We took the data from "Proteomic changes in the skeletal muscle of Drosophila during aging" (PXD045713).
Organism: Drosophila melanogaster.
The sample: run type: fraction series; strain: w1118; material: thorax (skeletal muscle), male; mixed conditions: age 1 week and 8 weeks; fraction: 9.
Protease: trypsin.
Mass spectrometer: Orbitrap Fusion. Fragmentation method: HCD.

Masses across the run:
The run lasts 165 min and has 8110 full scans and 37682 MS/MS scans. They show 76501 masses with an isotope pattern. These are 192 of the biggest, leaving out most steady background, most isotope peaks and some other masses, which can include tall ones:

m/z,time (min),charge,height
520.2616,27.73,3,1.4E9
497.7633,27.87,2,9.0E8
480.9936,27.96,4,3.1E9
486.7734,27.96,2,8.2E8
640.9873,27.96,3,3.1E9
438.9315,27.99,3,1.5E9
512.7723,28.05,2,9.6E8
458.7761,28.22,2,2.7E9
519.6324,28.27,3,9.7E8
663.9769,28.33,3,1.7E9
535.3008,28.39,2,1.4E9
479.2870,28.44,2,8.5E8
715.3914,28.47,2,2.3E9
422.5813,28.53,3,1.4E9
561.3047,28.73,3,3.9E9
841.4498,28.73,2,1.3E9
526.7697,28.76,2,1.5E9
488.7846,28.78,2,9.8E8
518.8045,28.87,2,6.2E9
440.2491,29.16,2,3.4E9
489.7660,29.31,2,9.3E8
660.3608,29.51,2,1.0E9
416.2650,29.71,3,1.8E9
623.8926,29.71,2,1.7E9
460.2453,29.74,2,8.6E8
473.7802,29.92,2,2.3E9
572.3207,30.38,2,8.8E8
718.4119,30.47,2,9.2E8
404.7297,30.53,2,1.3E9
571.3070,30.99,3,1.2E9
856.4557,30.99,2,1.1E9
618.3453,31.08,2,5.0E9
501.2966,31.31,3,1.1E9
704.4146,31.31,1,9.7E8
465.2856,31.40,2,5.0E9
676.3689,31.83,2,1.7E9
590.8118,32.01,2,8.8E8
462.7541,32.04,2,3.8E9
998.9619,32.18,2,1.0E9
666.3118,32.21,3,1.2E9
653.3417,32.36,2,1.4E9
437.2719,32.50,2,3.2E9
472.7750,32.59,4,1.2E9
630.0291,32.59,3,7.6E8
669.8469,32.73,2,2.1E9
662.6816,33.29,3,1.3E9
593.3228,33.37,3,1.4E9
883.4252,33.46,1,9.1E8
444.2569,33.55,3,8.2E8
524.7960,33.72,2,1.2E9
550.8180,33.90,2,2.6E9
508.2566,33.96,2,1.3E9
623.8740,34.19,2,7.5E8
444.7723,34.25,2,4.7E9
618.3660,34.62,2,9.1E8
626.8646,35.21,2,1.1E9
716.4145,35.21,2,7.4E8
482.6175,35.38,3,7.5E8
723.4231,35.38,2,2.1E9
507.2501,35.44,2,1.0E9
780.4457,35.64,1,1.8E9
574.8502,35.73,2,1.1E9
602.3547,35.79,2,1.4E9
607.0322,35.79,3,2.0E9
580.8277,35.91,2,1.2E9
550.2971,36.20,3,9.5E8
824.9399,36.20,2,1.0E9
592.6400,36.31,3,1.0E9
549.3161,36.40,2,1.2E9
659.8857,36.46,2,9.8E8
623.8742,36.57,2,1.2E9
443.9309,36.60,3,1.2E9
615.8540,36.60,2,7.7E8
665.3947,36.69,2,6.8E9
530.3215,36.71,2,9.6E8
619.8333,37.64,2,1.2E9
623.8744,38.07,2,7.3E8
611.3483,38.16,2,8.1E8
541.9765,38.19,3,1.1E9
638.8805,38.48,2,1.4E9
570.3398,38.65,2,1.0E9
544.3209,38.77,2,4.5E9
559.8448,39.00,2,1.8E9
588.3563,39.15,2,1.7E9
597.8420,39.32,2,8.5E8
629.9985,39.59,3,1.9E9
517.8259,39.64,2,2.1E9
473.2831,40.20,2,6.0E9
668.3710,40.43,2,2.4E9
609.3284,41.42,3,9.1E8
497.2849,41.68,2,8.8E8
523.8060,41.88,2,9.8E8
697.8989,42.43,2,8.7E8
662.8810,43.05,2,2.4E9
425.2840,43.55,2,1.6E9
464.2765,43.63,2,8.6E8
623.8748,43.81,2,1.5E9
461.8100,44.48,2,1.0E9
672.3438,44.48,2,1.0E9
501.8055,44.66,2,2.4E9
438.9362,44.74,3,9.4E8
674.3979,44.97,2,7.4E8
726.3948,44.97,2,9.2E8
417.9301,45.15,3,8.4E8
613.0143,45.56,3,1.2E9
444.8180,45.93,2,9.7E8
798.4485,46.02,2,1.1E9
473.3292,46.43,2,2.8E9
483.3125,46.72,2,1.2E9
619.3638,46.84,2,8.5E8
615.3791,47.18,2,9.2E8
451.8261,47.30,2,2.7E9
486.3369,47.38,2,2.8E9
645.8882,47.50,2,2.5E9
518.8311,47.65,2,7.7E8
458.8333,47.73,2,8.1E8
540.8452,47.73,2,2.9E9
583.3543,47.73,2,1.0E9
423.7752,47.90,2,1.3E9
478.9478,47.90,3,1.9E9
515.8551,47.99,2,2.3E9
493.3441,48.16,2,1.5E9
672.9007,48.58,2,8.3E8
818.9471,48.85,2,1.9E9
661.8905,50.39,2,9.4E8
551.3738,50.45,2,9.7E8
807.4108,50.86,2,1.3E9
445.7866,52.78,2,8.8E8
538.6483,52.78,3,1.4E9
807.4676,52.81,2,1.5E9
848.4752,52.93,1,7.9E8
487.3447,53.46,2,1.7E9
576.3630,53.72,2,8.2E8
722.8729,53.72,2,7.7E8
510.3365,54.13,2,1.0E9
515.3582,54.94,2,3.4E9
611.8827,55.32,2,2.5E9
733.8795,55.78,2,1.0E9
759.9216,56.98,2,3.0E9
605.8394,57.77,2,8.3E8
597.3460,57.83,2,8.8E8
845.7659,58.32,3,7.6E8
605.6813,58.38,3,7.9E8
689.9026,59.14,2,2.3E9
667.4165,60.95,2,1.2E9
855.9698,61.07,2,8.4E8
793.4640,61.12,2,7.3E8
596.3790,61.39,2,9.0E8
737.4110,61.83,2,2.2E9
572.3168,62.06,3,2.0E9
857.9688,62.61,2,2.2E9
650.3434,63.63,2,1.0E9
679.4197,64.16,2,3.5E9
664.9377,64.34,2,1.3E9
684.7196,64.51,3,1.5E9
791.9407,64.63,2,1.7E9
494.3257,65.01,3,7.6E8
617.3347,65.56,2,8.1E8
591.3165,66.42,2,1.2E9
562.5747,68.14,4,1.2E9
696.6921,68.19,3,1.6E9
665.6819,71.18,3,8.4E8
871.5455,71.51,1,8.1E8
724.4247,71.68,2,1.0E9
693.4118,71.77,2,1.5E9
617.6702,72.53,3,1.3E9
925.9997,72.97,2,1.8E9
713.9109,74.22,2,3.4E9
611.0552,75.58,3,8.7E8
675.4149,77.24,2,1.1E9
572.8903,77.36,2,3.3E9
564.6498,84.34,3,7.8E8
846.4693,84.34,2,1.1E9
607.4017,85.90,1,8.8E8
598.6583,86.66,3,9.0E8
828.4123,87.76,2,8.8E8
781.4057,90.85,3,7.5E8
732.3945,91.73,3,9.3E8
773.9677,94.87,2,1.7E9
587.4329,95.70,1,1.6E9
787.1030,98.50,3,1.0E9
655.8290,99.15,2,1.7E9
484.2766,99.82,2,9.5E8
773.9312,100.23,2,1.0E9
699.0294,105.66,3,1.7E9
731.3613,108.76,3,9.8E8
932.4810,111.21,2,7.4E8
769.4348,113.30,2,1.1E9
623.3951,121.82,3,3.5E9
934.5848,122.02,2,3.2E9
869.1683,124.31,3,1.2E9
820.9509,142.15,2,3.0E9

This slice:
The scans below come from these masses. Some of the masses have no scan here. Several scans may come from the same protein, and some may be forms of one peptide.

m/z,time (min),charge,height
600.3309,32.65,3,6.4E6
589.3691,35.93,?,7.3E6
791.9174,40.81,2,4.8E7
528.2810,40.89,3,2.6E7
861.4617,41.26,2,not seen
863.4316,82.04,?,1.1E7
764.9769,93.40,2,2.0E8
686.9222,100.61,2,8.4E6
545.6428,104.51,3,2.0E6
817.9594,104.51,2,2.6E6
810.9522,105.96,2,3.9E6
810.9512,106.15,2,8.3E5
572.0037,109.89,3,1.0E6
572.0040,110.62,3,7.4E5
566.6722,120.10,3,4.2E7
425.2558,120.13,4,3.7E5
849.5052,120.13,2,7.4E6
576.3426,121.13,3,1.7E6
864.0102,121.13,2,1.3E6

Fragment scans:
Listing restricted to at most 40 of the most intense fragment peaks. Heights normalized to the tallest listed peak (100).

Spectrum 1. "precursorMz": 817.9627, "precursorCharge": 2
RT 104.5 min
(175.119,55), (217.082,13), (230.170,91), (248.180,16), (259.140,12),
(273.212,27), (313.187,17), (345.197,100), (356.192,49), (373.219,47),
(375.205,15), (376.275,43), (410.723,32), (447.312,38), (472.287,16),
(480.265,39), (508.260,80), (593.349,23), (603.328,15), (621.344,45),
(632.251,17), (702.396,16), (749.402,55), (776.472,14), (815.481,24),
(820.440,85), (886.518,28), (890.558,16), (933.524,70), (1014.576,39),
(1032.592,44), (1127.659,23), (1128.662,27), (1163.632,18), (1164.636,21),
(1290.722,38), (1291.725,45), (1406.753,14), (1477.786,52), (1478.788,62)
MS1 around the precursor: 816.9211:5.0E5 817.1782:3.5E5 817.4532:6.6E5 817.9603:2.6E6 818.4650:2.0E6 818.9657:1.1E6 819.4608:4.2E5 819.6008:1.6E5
Ion assignments: 175.12 [y1 +R], 373.22 [y3 +PT], 472.29 [y4 +V], 603.33 [y5 +M], 702.40 [y6 +V], 815.48 [y7 +L], 886.52 [y8 +A], 1014.58 [y9 +Q], 1127.66 [y10 +I], 1290.72 [y11 +Y], 345.20 [b1 +[+229.1629]-D], 508.26 [b2 +Y], 621.34 [b3 +I], 749.40 [b4 +Q], 820.44 [b5 +A], 933.52 [b6 +L], 1032.59 [b7 +V], 1163.63 [b8 +M], 259.14 [y2-17], 356.19 [y3-17], 480.27 [a2], 593.35 [a3], 313.19 [internal IQA], 230.17 [whole tag], 1128.66 [y10+i], 1164.64 [b8+i], 1291.73 [y11+i]
Top candidate: [+229.1629]-DYIQALVMVPTR, 99%
Source protein: ATP-dependent RNA helicase me31b (me31B, P23128)

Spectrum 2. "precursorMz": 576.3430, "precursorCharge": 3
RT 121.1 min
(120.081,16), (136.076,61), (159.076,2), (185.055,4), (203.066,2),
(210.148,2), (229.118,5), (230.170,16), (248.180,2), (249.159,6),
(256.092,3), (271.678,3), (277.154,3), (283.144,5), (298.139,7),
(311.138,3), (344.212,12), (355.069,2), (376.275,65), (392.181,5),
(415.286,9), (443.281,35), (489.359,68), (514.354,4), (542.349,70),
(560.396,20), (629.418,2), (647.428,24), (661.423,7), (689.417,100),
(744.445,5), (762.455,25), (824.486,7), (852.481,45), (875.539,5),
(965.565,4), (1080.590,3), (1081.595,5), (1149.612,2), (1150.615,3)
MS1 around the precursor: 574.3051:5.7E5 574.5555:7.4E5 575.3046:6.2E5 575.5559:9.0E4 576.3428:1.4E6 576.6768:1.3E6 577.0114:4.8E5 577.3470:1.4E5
Ion assignments: 376.28 [y1 +K[+229.1629]], 489.36 [y2 +L], 560.40 [y3 +A], 647.43 [y4 +S], 762.46 [y5 +D], 875.54 [y6 +L], 344.21 [b1 +[+229.1629]-N], 443.28 [b2 +V], 542.35 [b3 +V], 689.42 [b4 +F], 852.48 [b5 +Y], 965.57 [b6 +L], 1080.59 [b7 +D], 629.42 [y4-18], 744.45 [y5-18], 1149.61 [b8-18], 415.29 [a2], 514.35 [a3], 661.42 [a4], 824.49 [a5], 159.08 [internal SA], 185.06 [internal DS-18], 203.07 [internal DS], 229.12 [internal LD], 249.16 [internal YL-28], 277.15 [internal YL], 283.14 [internal FY-28], 311.14 [internal FY], 392.18 [internal YLD], 120.08 [immonium F], 136.08 [immonium Y], 230.17 [whole tag]
Top candidate: [+229.1629]-NVVFYLDSALK[+229.1629], 99%
Source protein: Tetratricopeptide repeat protein 2 (Tpr2, Q9V3W1)

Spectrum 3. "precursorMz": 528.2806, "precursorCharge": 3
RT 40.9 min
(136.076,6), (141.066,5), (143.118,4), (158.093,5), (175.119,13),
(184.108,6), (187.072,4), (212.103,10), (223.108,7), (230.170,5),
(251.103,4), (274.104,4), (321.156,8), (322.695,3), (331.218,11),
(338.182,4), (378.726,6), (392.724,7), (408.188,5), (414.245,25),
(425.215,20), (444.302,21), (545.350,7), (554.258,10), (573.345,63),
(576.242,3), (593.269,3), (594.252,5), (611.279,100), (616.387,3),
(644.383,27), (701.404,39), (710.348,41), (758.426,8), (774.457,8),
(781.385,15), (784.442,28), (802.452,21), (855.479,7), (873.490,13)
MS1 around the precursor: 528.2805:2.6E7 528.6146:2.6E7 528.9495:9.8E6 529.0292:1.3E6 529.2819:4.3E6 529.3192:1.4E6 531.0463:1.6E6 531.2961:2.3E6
Ion assignments: 175.12 [y1 +R], 338.18 [y2 +Y], 425.22 [y3 +S], 554.26 [y4 +E], 611.28 [y5 +G], 710.35 [y6 +V], 781.39 [y7 +A], 331.22 [b1 +[+229.1629]-T], 444.30 [b2 +L], 573.35 [b3 +E], 644.38 [b4 +A], 701.40 [b5 +G], 802.45 [b6 +T], 873.49 [b7 +A], 158.09 [y1-17], 321.16 [y2-17], 408.19 [y3-17], 593.27 [y5-18], 594.25 [y5-17], 784.44 [b6-18], 855.48 [b7-18], 545.35 [a3], 616.39 [a4], 774.46 [a6], 187.07 [internal GE], 223.11 [internal SY-28], 251.10 [internal SY], 274.10 [internal GES], 136.08 [immonium Y], 230.17 [whole tag]
Top candidate: [+229.1629]-TLEAGTAVGESYR, 99%
Source protein: Rhea, isoform B (rhea, Q9VSL8)

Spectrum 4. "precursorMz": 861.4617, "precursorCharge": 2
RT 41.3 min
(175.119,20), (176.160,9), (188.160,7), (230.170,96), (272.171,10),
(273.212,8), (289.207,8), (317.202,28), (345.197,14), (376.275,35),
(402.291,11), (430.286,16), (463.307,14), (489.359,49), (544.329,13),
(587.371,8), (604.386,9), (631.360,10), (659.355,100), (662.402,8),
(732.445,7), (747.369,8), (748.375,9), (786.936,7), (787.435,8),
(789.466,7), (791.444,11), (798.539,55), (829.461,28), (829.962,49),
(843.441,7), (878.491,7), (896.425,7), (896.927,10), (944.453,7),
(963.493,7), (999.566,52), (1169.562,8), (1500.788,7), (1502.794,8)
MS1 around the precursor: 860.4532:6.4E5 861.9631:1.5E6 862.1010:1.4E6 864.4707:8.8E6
Ion assignments: 376.28 [y1 +K[+229.1629]], 489.36 [y2 +L], 604.39 [y3 +D], 732.45 [y4 +Q], 317.20 [b1 +[+229.1629]-S], 430.29 [b2 +I], 544.33 [b3 +N], 659.36 [b4 +D], 843.44 [b6 +PS], 999.57 [y7-64], 1169.56 [b9-64], 289.21 [a1], 402.29 [a2], 631.36 [a4], 829.46 [parent-64^2], 230.17 [whole tag], 829.96 [parent-64^2+i]
Top candidate: [+229.1629]-SINDPSM[+15.9949]QDLK[+229.1629], 99%
Source protein: Rhea, isoform B (rhea, Q9VSL8)

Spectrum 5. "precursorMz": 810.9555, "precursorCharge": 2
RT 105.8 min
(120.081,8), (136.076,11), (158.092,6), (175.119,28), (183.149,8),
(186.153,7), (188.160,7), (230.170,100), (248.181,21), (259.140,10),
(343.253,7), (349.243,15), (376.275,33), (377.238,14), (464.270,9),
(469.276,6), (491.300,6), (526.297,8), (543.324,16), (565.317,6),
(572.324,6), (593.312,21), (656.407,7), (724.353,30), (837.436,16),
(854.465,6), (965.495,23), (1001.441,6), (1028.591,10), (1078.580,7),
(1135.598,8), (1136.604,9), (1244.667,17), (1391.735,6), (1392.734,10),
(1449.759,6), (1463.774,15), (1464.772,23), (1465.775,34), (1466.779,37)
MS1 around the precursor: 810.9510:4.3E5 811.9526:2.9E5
Ion assignments: 175.12 [y1 +R], 543.32 [y5], 656.41 [y6 +I], 1028.59 [y9 +MLQ], 1244.67 [y11 +SE], 377.24 [b1 +[+229.1629]-F], 464.27 [b2 +S], 593.31 [b3 +E], 724.35 [b4 +M], 837.44 [b5 +L], 965.50 [b6 +Q], 1078.58 [b7 +I], 1135.60 [b8 +G], 158.09 [y1-17], 259.14 [y2-17], 469.28 [y4-17], 526.30 [y5-17], 349.24 [a1], 565.32 [a3], 120.08 [immonium F], 230.17 [whole tag], 1136.60 [b8+i]
Top candidate: [+229.1629]-FSEMLQIGPITR, 99%
Source protein: AT07710p (Dmel\CG7910, Q9VHW0)

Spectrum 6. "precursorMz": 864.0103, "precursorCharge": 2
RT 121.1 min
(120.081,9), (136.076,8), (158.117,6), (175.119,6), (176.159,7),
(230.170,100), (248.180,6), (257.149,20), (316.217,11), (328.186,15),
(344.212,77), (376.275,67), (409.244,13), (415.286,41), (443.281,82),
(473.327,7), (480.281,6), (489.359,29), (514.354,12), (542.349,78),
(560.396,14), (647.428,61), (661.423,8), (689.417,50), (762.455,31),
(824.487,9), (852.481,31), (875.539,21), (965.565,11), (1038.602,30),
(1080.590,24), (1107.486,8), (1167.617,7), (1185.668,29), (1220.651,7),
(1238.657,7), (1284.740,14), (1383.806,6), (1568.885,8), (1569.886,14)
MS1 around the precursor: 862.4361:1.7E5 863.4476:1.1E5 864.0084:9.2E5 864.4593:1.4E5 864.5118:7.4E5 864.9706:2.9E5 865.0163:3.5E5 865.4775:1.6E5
The same neutral mass as scan 2, in a different charge state and at about the same time. The peaks in common include that scan's b6, b7, y1, y2, y3, y4, y5 and y6.
Ion assignments: 376.28 [y1 +K[+229.1629]], 489.36 [y2 +L], 560.40 [y3 +A], 647.43 [y4 +S], 762.46 [y5 +D], 875.54 [y6 +L], 1038.60 [y7 +Y], 1185.67 [y8 +F], 1284.74 [y9 +V], 1383.81 [y10 +V], 344.21 [b1 +[+229.1629]-N], 443.28 [b2 +V], 542.35 [b3 +V], 689.42 [b4 +F], 852.48 [b5 +Y], 965.57 [b6 +L], 1080.59 [b7 +D], 1167.62 [b8 +S], 1238.66 [b9 +A], 1220.65 [b9-18], 316.22 [a1], 415.29 [a2], 514.35 [a3], 661.42 [a4], 824.49 [a5], 120.08 [immonium F], 136.08 [immonium Y], 230.17 [whole tag]
Top candidate: [+229.1629]-NVVFYLDSALK[+229.1629], 99%
Source protein: Tetratricopeptide repeat protein 2 (Tpr2, Q9V3W1)

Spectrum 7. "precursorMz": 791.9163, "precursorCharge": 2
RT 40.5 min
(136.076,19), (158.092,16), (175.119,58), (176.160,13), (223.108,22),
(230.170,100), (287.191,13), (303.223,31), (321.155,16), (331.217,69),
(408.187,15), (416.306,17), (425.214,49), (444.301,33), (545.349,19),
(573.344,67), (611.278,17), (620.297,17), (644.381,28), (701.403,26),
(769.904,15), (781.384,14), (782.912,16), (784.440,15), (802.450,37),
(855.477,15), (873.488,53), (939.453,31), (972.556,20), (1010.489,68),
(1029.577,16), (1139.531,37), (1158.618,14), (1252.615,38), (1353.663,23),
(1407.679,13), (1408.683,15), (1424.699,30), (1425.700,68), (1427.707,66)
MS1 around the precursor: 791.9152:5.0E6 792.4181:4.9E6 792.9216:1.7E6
The same neutral mass as scan 3, at another charge and at about the same time. The peaks in common include that scan's b4, b5, b6, b7, y1, y3, y5 and y7.
Ion assignments: 175.12 [y1 +R], 425.21 [y3 +SY], 611.28 [y5 +GE], 781.38 [y7 +AV], 939.45 [y9 +GT], 1010.49 [y10 +A], 1139.53 [y11 +E], 1252.62 [y12 +L], 331.22 [b1 +[+229.1629]-T], 444.30 [b2 +L], 573.34 [b3 +E], 644.38 [b4 +A], 701.40 [b5 +G], 802.45 [b6 +T], 873.49 [b7 +A], 972.56 [b8 +V], 1029.58 [b9 +G], 1158.62 [b10 +E], 158.09 [y1-17], 321.16 [y2-17], 408.19 [y3-17], 784.44 [b6-18], 855.48 [b7-18], 303.22 [a1], 416.31 [a2], 545.35 [a3], 782.91 [parent-18^2], 136.08 [immonium Y], 230.17 [whole tag]
Top candidate: [+229.1629]-TLEAGTAVGESYR, 99%
Source protein: Rhea, isoform B (rhea, Q9VSL8)

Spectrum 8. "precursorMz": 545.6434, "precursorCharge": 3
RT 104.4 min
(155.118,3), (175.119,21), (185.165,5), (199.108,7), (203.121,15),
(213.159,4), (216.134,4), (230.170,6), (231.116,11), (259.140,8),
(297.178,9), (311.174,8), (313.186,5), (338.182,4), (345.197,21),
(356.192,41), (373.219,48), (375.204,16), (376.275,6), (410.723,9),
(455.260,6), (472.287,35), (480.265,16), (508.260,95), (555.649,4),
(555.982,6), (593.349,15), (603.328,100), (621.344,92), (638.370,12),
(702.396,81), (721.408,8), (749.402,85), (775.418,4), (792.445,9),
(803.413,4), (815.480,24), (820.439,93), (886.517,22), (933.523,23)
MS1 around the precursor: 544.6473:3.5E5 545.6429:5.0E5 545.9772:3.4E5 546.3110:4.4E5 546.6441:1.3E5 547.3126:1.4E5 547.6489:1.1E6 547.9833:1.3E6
The same neutral mass as scan 1, in a different charge state and at about the same time. The peaks in common include that scan's b6, y1, y3, y4, y5, y6, y7 and y8.
Ion assignments: 175.12 [y1 +R], 373.22 [y3 +PT], 472.29 [y4 +V], 603.33 [y5 +M], 702.40 [y6 +V], 815.48 [y7 +L], 886.52 [y8 +A], 345.20 [b1 +[+229.1629]-D], 508.26 [b2 +Y], 621.34 [b3 +I], 749.40 [b4 +Q], 820.44 [b5 +A], 933.52 [b6 +L], 259.14 [y2-17], 356.19 [y3-17], 455.26 [y4-17], 803.41 [b5-17], 480.27 [a2], 593.35 [a3], 721.41 [a4], 792.45 [a5], 185.17 [internal LV-28], 199.11 [internal PT], 203.12 [internal VM-28], 213.16 [internal LV], 231.12 [internal VM], 313.19 [internal IQA], 230.17 [whole tag]
Top candidate: [+229.1629]-DYIQALVMVPTR, 99%
Source protein: ATP-dependent RNA helicase me31b (me31B, P23128)

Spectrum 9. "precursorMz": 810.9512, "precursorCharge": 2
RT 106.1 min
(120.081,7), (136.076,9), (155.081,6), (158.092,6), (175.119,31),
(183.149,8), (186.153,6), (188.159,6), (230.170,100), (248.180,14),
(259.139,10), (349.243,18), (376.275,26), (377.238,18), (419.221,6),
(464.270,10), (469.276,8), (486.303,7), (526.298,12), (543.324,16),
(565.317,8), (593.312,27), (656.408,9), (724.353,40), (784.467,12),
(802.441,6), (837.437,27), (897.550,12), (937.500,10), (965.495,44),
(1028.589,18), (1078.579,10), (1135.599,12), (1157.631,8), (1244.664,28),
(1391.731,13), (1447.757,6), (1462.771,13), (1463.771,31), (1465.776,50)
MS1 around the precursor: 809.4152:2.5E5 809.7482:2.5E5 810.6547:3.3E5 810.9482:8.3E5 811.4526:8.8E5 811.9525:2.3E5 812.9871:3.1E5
The same precursor as scan 5 and at about the same time. The peaks in common include scan 5's b6, b7, b8, y1, y5, y6, y9 and y11.
Ion assignments: 175.12 [y1 +R], 486.30 [y4 +PIT], 543.32 [y5 +G], 656.41 [y6 +I], 784.47 [y7 +Q], 897.55 [y8 +L], 1028.59 [y9 +M], 1157.63 [y10 +E], 1244.66 [y11 +S], 377.24 [b1 +[+229.1629]-F], 464.27 [b2 +S], 593.31 [b3 +E], 724.35 [b4 +M], 837.44 [b5 +L], 965.50 [b6 +Q], 1078.58 [b7 +I], 1135.60 [b8 +G], 158.09 [y1-17], 259.14 [y2-17], 469.28 [y4-17], 526.30 [y5-17], 349.24 [a1], 565.32 [a3], 937.50 [a6], 802.44 [parent-17^2], 155.08 [internal GP], 120.08 [immonium F], 230.17 [whole tag]
Top candidate: [+229.1629]-FSEMLQIGPITR, 99%
Source protein: AT07710p (Dmel\CG7910, Q9VHW0)

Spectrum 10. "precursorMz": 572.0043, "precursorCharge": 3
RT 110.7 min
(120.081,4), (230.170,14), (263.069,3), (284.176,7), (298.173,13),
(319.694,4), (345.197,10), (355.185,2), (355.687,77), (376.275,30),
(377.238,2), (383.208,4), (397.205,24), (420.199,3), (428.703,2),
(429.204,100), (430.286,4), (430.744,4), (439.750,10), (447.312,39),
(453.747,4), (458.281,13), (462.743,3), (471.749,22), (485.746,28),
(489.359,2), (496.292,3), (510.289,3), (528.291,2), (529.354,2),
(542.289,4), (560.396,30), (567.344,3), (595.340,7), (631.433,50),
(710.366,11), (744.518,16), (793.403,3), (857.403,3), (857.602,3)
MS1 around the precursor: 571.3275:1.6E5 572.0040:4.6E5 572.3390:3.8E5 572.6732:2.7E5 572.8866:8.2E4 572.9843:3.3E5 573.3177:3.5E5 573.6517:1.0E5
Ion assignments: 376.28 [y1 +K[+229.1629]], 447.31 [y2 +A], 560.40 [y3 +L], 631.43 [y4 +A], 744.52 [y5 +L], 857.60 [y6 +L], 345.20 [b1 +[+229.1629]-D], 458.28 [b2 +L], 595.34 [b3 +H], 298.17 [b3^2], 710.37 [b4 +D], 355.69 [b4^2], 857.40 [b5 +M[+15.9949]], 429.20 [b5^2], 485.75 [b6^2 +L], 542.29 [b7^2 +L], 793.40 [b5-64], 420.20 [b5-18^2], 430.29 [a2], 567.34 [a3], 263.07 [internal DM[+15.9949]], 230.17 [whole tag]
Top candidate: [+229.1629]-DLHDM[+15.9949]LLALAK[+229.1629], 99%
Source protein: Rhea, isoform B (rhea, Q9VSL8)

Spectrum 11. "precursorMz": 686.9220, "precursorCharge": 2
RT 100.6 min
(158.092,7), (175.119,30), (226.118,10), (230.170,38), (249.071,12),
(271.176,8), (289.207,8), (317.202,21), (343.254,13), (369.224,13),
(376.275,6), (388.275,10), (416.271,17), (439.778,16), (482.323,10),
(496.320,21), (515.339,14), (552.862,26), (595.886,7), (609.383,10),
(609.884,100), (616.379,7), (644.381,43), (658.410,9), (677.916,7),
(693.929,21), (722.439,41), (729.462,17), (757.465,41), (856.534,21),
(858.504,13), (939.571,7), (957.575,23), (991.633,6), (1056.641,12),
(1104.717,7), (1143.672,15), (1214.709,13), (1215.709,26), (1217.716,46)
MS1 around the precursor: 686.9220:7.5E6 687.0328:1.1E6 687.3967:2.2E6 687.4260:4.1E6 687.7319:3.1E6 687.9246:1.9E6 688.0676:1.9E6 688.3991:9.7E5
Ion assignments: 175.12 [y1 +R], 616.38 [y5], 729.46 [y6 +L], 858.50 [y7 +E], 1056.64 [y9 +VV], 317.20 [b1 +[+229.1629]-S], 416.27 [b2 +V], 515.34 [b3 +V], 644.38 [b4 +E], 757.47 [b5 +L], 856.53 [b6 +V], 957.58 [b7 +T], 158.09 [y1-17], 271.18 [y2-17], 939.57 [b7-18], 289.21 [a1], 388.28 [a2], 677.92 [parent-18^2], 230.17 [whole tag]
Top candidate: [+229.1629]-SVVELVTQLR, 99%
Source protein: AT07710p (Dmel\CG7910, Q9VHW0)

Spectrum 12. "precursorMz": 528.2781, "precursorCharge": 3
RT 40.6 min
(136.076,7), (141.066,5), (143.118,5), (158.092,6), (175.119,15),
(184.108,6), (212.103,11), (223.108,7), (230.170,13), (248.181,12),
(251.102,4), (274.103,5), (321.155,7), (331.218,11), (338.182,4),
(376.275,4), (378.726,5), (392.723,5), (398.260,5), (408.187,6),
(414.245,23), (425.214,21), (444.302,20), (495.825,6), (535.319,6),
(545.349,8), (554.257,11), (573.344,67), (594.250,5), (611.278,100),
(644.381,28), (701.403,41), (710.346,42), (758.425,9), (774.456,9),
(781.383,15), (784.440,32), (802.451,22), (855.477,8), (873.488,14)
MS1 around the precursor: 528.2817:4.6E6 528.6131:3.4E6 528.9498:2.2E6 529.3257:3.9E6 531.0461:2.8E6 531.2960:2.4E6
The same neutral mass as scan 7, in a different charge state and at about the same time. The peaks in common include scan 7's b4, b5, b6, b7, y1, y3, y5 and y7.
Ion assignments: 175.12 [y1 +R], 338.18 [y2 +Y], 425.21 [y3 +S], 554.26 [y4 +E], 611.28 [y5 +G], 710.35 [y6 +V], 781.38 [y7 +A], 331.22 [b1 +[+229.1629]-T], 444.30 [b2 +L], 573.34 [b3 +E], 644.38 [b4 +A], 701.40 [b5 +G], 802.45 [b6 +T], 873.49 [b7 +A], 158.09 [y1-17], 321.16 [y2-17], 408.19 [y3-17], 594.25 [y5-17], 784.44 [b6-18], 855.48 [b7-18], 545.35 [a3], 774.46 [a6], 223.11 [internal SY-28], 251.10 [internal SY], 274.10 [internal GES], 136.08 [immonium Y], 230.17 [whole tag]
Top candidate: [+229.1629]-TLEAGTAVGESYR, 90%
Source protein: Rhea, isoform B (rhea, Q9VSL8)

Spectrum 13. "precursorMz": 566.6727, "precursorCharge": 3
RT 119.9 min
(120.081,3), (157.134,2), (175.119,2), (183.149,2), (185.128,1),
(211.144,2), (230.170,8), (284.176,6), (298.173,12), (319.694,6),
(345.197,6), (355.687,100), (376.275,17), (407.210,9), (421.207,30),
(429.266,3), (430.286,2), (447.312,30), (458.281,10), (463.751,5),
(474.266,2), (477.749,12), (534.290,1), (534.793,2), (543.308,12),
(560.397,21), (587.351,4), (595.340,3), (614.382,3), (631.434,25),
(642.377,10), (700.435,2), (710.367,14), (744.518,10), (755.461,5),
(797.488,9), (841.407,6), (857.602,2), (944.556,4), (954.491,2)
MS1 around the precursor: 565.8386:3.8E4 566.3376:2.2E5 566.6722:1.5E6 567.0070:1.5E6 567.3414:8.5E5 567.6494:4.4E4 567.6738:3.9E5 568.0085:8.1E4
Compared with scan 10, the neutral mass is about 15.99 Da lighter. Recurring here: scan 10's b4, b4^2, y1, y2, y3, y4, y5 and y6. Moved by the same mass, divided by the ion's charge: that scan's b5 to 841.41, b5^2 to 421.21, b6^2 to 477.75, b7^2 to 534.29.
Ion assignments: 376.28 [y1 +K[+229.1629]], 447.31 [y2 +A], 560.40 [y3 +L], 631.43 [y4 +A], 744.52 [y5 +L], 857.60 [y6 +L], 345.20 [b1 +[+229.1629]-D], 458.28 [b2 +L], 595.34 [b3 +H], 298.17 [b3^2], 710.37 [b4 +D], 355.69 [b4^2], 841.41 [b5 +M], 421.21 [b5^2], 954.49 [b6 +L], 477.75 [b6^2], 534.29 [b7^2 +L], 430.29 [a2], 157.13 [internal LA-28], 185.13 [internal LA], 230.17 [whole tag], 534.79 [b7^2+i]
Top candidate: [+229.1629]-DLHDMLLALAK[+229.1629], 99%
Source protein: Rhea, isoform B (rhea, Q9VSL8)

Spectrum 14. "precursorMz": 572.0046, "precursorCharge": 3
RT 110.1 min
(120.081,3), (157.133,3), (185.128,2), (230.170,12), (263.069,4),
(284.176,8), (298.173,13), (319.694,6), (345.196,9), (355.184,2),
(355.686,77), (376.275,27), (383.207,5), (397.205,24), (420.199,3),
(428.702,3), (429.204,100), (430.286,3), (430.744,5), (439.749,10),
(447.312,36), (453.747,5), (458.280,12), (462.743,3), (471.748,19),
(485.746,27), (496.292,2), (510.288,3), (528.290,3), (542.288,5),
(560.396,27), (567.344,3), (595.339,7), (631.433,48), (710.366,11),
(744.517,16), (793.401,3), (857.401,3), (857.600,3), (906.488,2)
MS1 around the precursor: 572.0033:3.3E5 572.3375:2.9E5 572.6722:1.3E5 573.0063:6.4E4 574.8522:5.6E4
Same precursor as scan 10. The peaks in common include that scan's b6^2, b7^2, y1, y2, y3, y4, y5 and y6.
Ion assignments: 376.28 [y1 +K[+229.1629]], 447.31 [y2 +A], 560.40 [y3 +L], 631.43 [y4 +A], 744.52 [y5 +L], 857.60 [y6 +L], 345.20 [b1 +[+229.1629]-D], 458.28 [b2 +L], 595.34 [b3 +H], 298.17 [b3^2], 710.37 [b4 +D], 355.69 [b4^2], 857.40 [b5 +M[+15.9949]], 429.20 [b5^2], 485.75 [b6^2 +L], 542.29 [b7^2 +L], 793.40 [b5-64], 420.20 [b5-18^2], 906.49 [b6-64], 430.29 [a2], 567.34 [a3], 157.13 [internal LA-28], 185.13 [internal LA], 263.07 [internal DM[+15.9949]], 230.17 [whole tag]
Top candidate: [+229.1629]-DLHDM[+15.9949]LLALAK[+229.1629], 99%
Source protein: Rhea, isoform B (rhea, Q9VSL8)

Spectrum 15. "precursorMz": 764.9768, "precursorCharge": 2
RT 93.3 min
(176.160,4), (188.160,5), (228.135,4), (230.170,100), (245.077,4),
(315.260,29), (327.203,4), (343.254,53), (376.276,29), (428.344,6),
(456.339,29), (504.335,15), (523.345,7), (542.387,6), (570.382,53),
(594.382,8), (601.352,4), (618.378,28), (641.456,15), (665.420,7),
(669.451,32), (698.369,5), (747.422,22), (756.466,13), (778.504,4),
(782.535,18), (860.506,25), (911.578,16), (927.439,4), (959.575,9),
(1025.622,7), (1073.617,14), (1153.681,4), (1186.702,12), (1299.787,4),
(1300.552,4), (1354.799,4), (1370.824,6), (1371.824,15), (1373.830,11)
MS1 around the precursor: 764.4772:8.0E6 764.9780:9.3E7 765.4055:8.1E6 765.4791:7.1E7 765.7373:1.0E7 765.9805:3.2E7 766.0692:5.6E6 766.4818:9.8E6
Ion assignments: 376.28 [y1 +K[+229.1629]], 504.34 [y3 +GA], 959.58 [y7], 1073.62 [y8 +N], 1186.70 [y9 +I], 343.25 [b1 +[+229.1629]-L], 456.34 [b2 +I], 570.38 [b3 +N], 1025.62 [b7], 1153.68 [b9 +GA], 315.26 [a1], 428.34 [a2], 542.39 [a3], 756.47 [parent-17^2], 228.14 [internal IN], 230.17 [whole tag]
Top candidate: [+229.1629]-LINDNLLGAK[+229.1629], 70%
Source protein: Ubiquitin-protein ligase E3B (Dmel\CG5087, M9PEV2), if the peptide is right

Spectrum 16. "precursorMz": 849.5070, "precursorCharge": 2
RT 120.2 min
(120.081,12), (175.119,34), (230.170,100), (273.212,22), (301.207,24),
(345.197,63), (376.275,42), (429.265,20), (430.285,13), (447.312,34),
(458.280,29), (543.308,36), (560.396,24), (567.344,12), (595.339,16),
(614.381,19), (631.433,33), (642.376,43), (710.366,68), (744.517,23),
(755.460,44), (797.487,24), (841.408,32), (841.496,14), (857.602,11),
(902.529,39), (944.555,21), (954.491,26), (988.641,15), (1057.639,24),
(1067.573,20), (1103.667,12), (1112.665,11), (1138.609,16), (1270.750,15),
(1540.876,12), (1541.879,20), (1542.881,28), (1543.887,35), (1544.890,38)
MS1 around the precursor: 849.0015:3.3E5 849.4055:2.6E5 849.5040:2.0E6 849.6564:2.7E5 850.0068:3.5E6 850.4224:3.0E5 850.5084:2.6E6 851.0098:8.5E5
Same neutral mass as scan 13, at another charge and at about the same time. The peaks in common include scan 13's b5, b6, y1, y2, y3, y4, y5 and y6.
Ion assignments: 376.28 [y1 +K[+229.1629]], 447.31 [y2 +A], 560.40 [y3 +L], 631.43 [y4 +A], 744.52 [y5 +L], 857.60 [y6 +L], 988.64 [y7 +M], 1103.67 [y8 +D], 345.20 [b1 +[+229.1629]-D], 458.28 [b2 +L], 595.34 [b3 +H], 710.37 [b4 +D], 841.41 [b5 +M], 954.49 [b6 +L], 1067.57 [b7 +L], 1138.61 [b8 +A], 430.29 [a2], 567.34 [a3], 230.17 [whole tag]
Top candidate: [+229.1629]-DLHDMLLALAK[+229.1629], 99%
Source protein: Rhea, isoform B (rhea, Q9VSL8)

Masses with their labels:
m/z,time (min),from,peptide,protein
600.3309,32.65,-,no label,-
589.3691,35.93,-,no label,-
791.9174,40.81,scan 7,[+229.1629]-TLEAGTAVGESYR,rhea
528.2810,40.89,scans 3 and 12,[+229.1629]-TLEAGTAVGESYR,rhea
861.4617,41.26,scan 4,[+229.1629]-SINDPSM[+15.9949]QDLK[+229.1629],rhea
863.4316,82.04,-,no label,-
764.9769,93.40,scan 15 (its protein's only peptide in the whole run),[+229.1629]-LINDNLLGAK[+229.1629] (uncertain),"Ubiquitin-protein ligase E3B (M9PEV2), if the peptide is right (rests on one peptide)"
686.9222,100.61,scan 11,[+229.1629]-SVVELVTQLR,AT07710p (Q9VHW0)
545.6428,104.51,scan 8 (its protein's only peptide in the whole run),[+229.1629]-DYIQALVMVPTR,me31B (rests on one peptide)
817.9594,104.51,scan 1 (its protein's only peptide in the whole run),[+229.1629]-DYIQALVMVPTR,me31B (rests on one peptide)
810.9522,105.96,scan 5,[+229.1629]-FSEMLQIGPITR,AT07710p (Q9VHW0)
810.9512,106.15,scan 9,[+229.1629]-FSEMLQIGPITR,AT07710p (Q9VHW0)
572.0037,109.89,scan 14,[+229.1629]-DLHDM[+15.9949]LLALAK[+229.1629],rhea
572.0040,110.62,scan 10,[+229.1629]-DLHDM[+15.9949]LLALAK[+229.1629],rhea
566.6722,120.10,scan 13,[+229.1629]-DLHDMLLALAK[+229.1629],rhea
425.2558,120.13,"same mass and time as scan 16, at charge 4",[+229.1629]-DLHDMLLALAK[+229.1629],rhea
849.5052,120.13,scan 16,[+229.1629]-DLHDMLLALAK[+229.1629],rhea
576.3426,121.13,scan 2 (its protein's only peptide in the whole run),[+229.1629]-NVVFYLDSALK[+229.1629],Tpr2 (rests on one peptide)
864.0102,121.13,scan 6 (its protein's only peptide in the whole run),[+229.1629]-NVVFYLDSALK[+229.1629],Tpr2 (rests on one peptide)

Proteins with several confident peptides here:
- Scans 3, 4, 7, 10, 12, 13, 14 and 16: 3 peptides of Rhea, isoform B (rhea, Q9VSL8). These scans cover residues 681-691, 2114-2124 and 2246-2258 of its 2836 residues.
- Scans 5, 9 and 11: 2 peptides of AT07710p (Dmel\CG7910, Q9VHW0). These scans cover residues 45-54 and 260-271 of its 530 residues.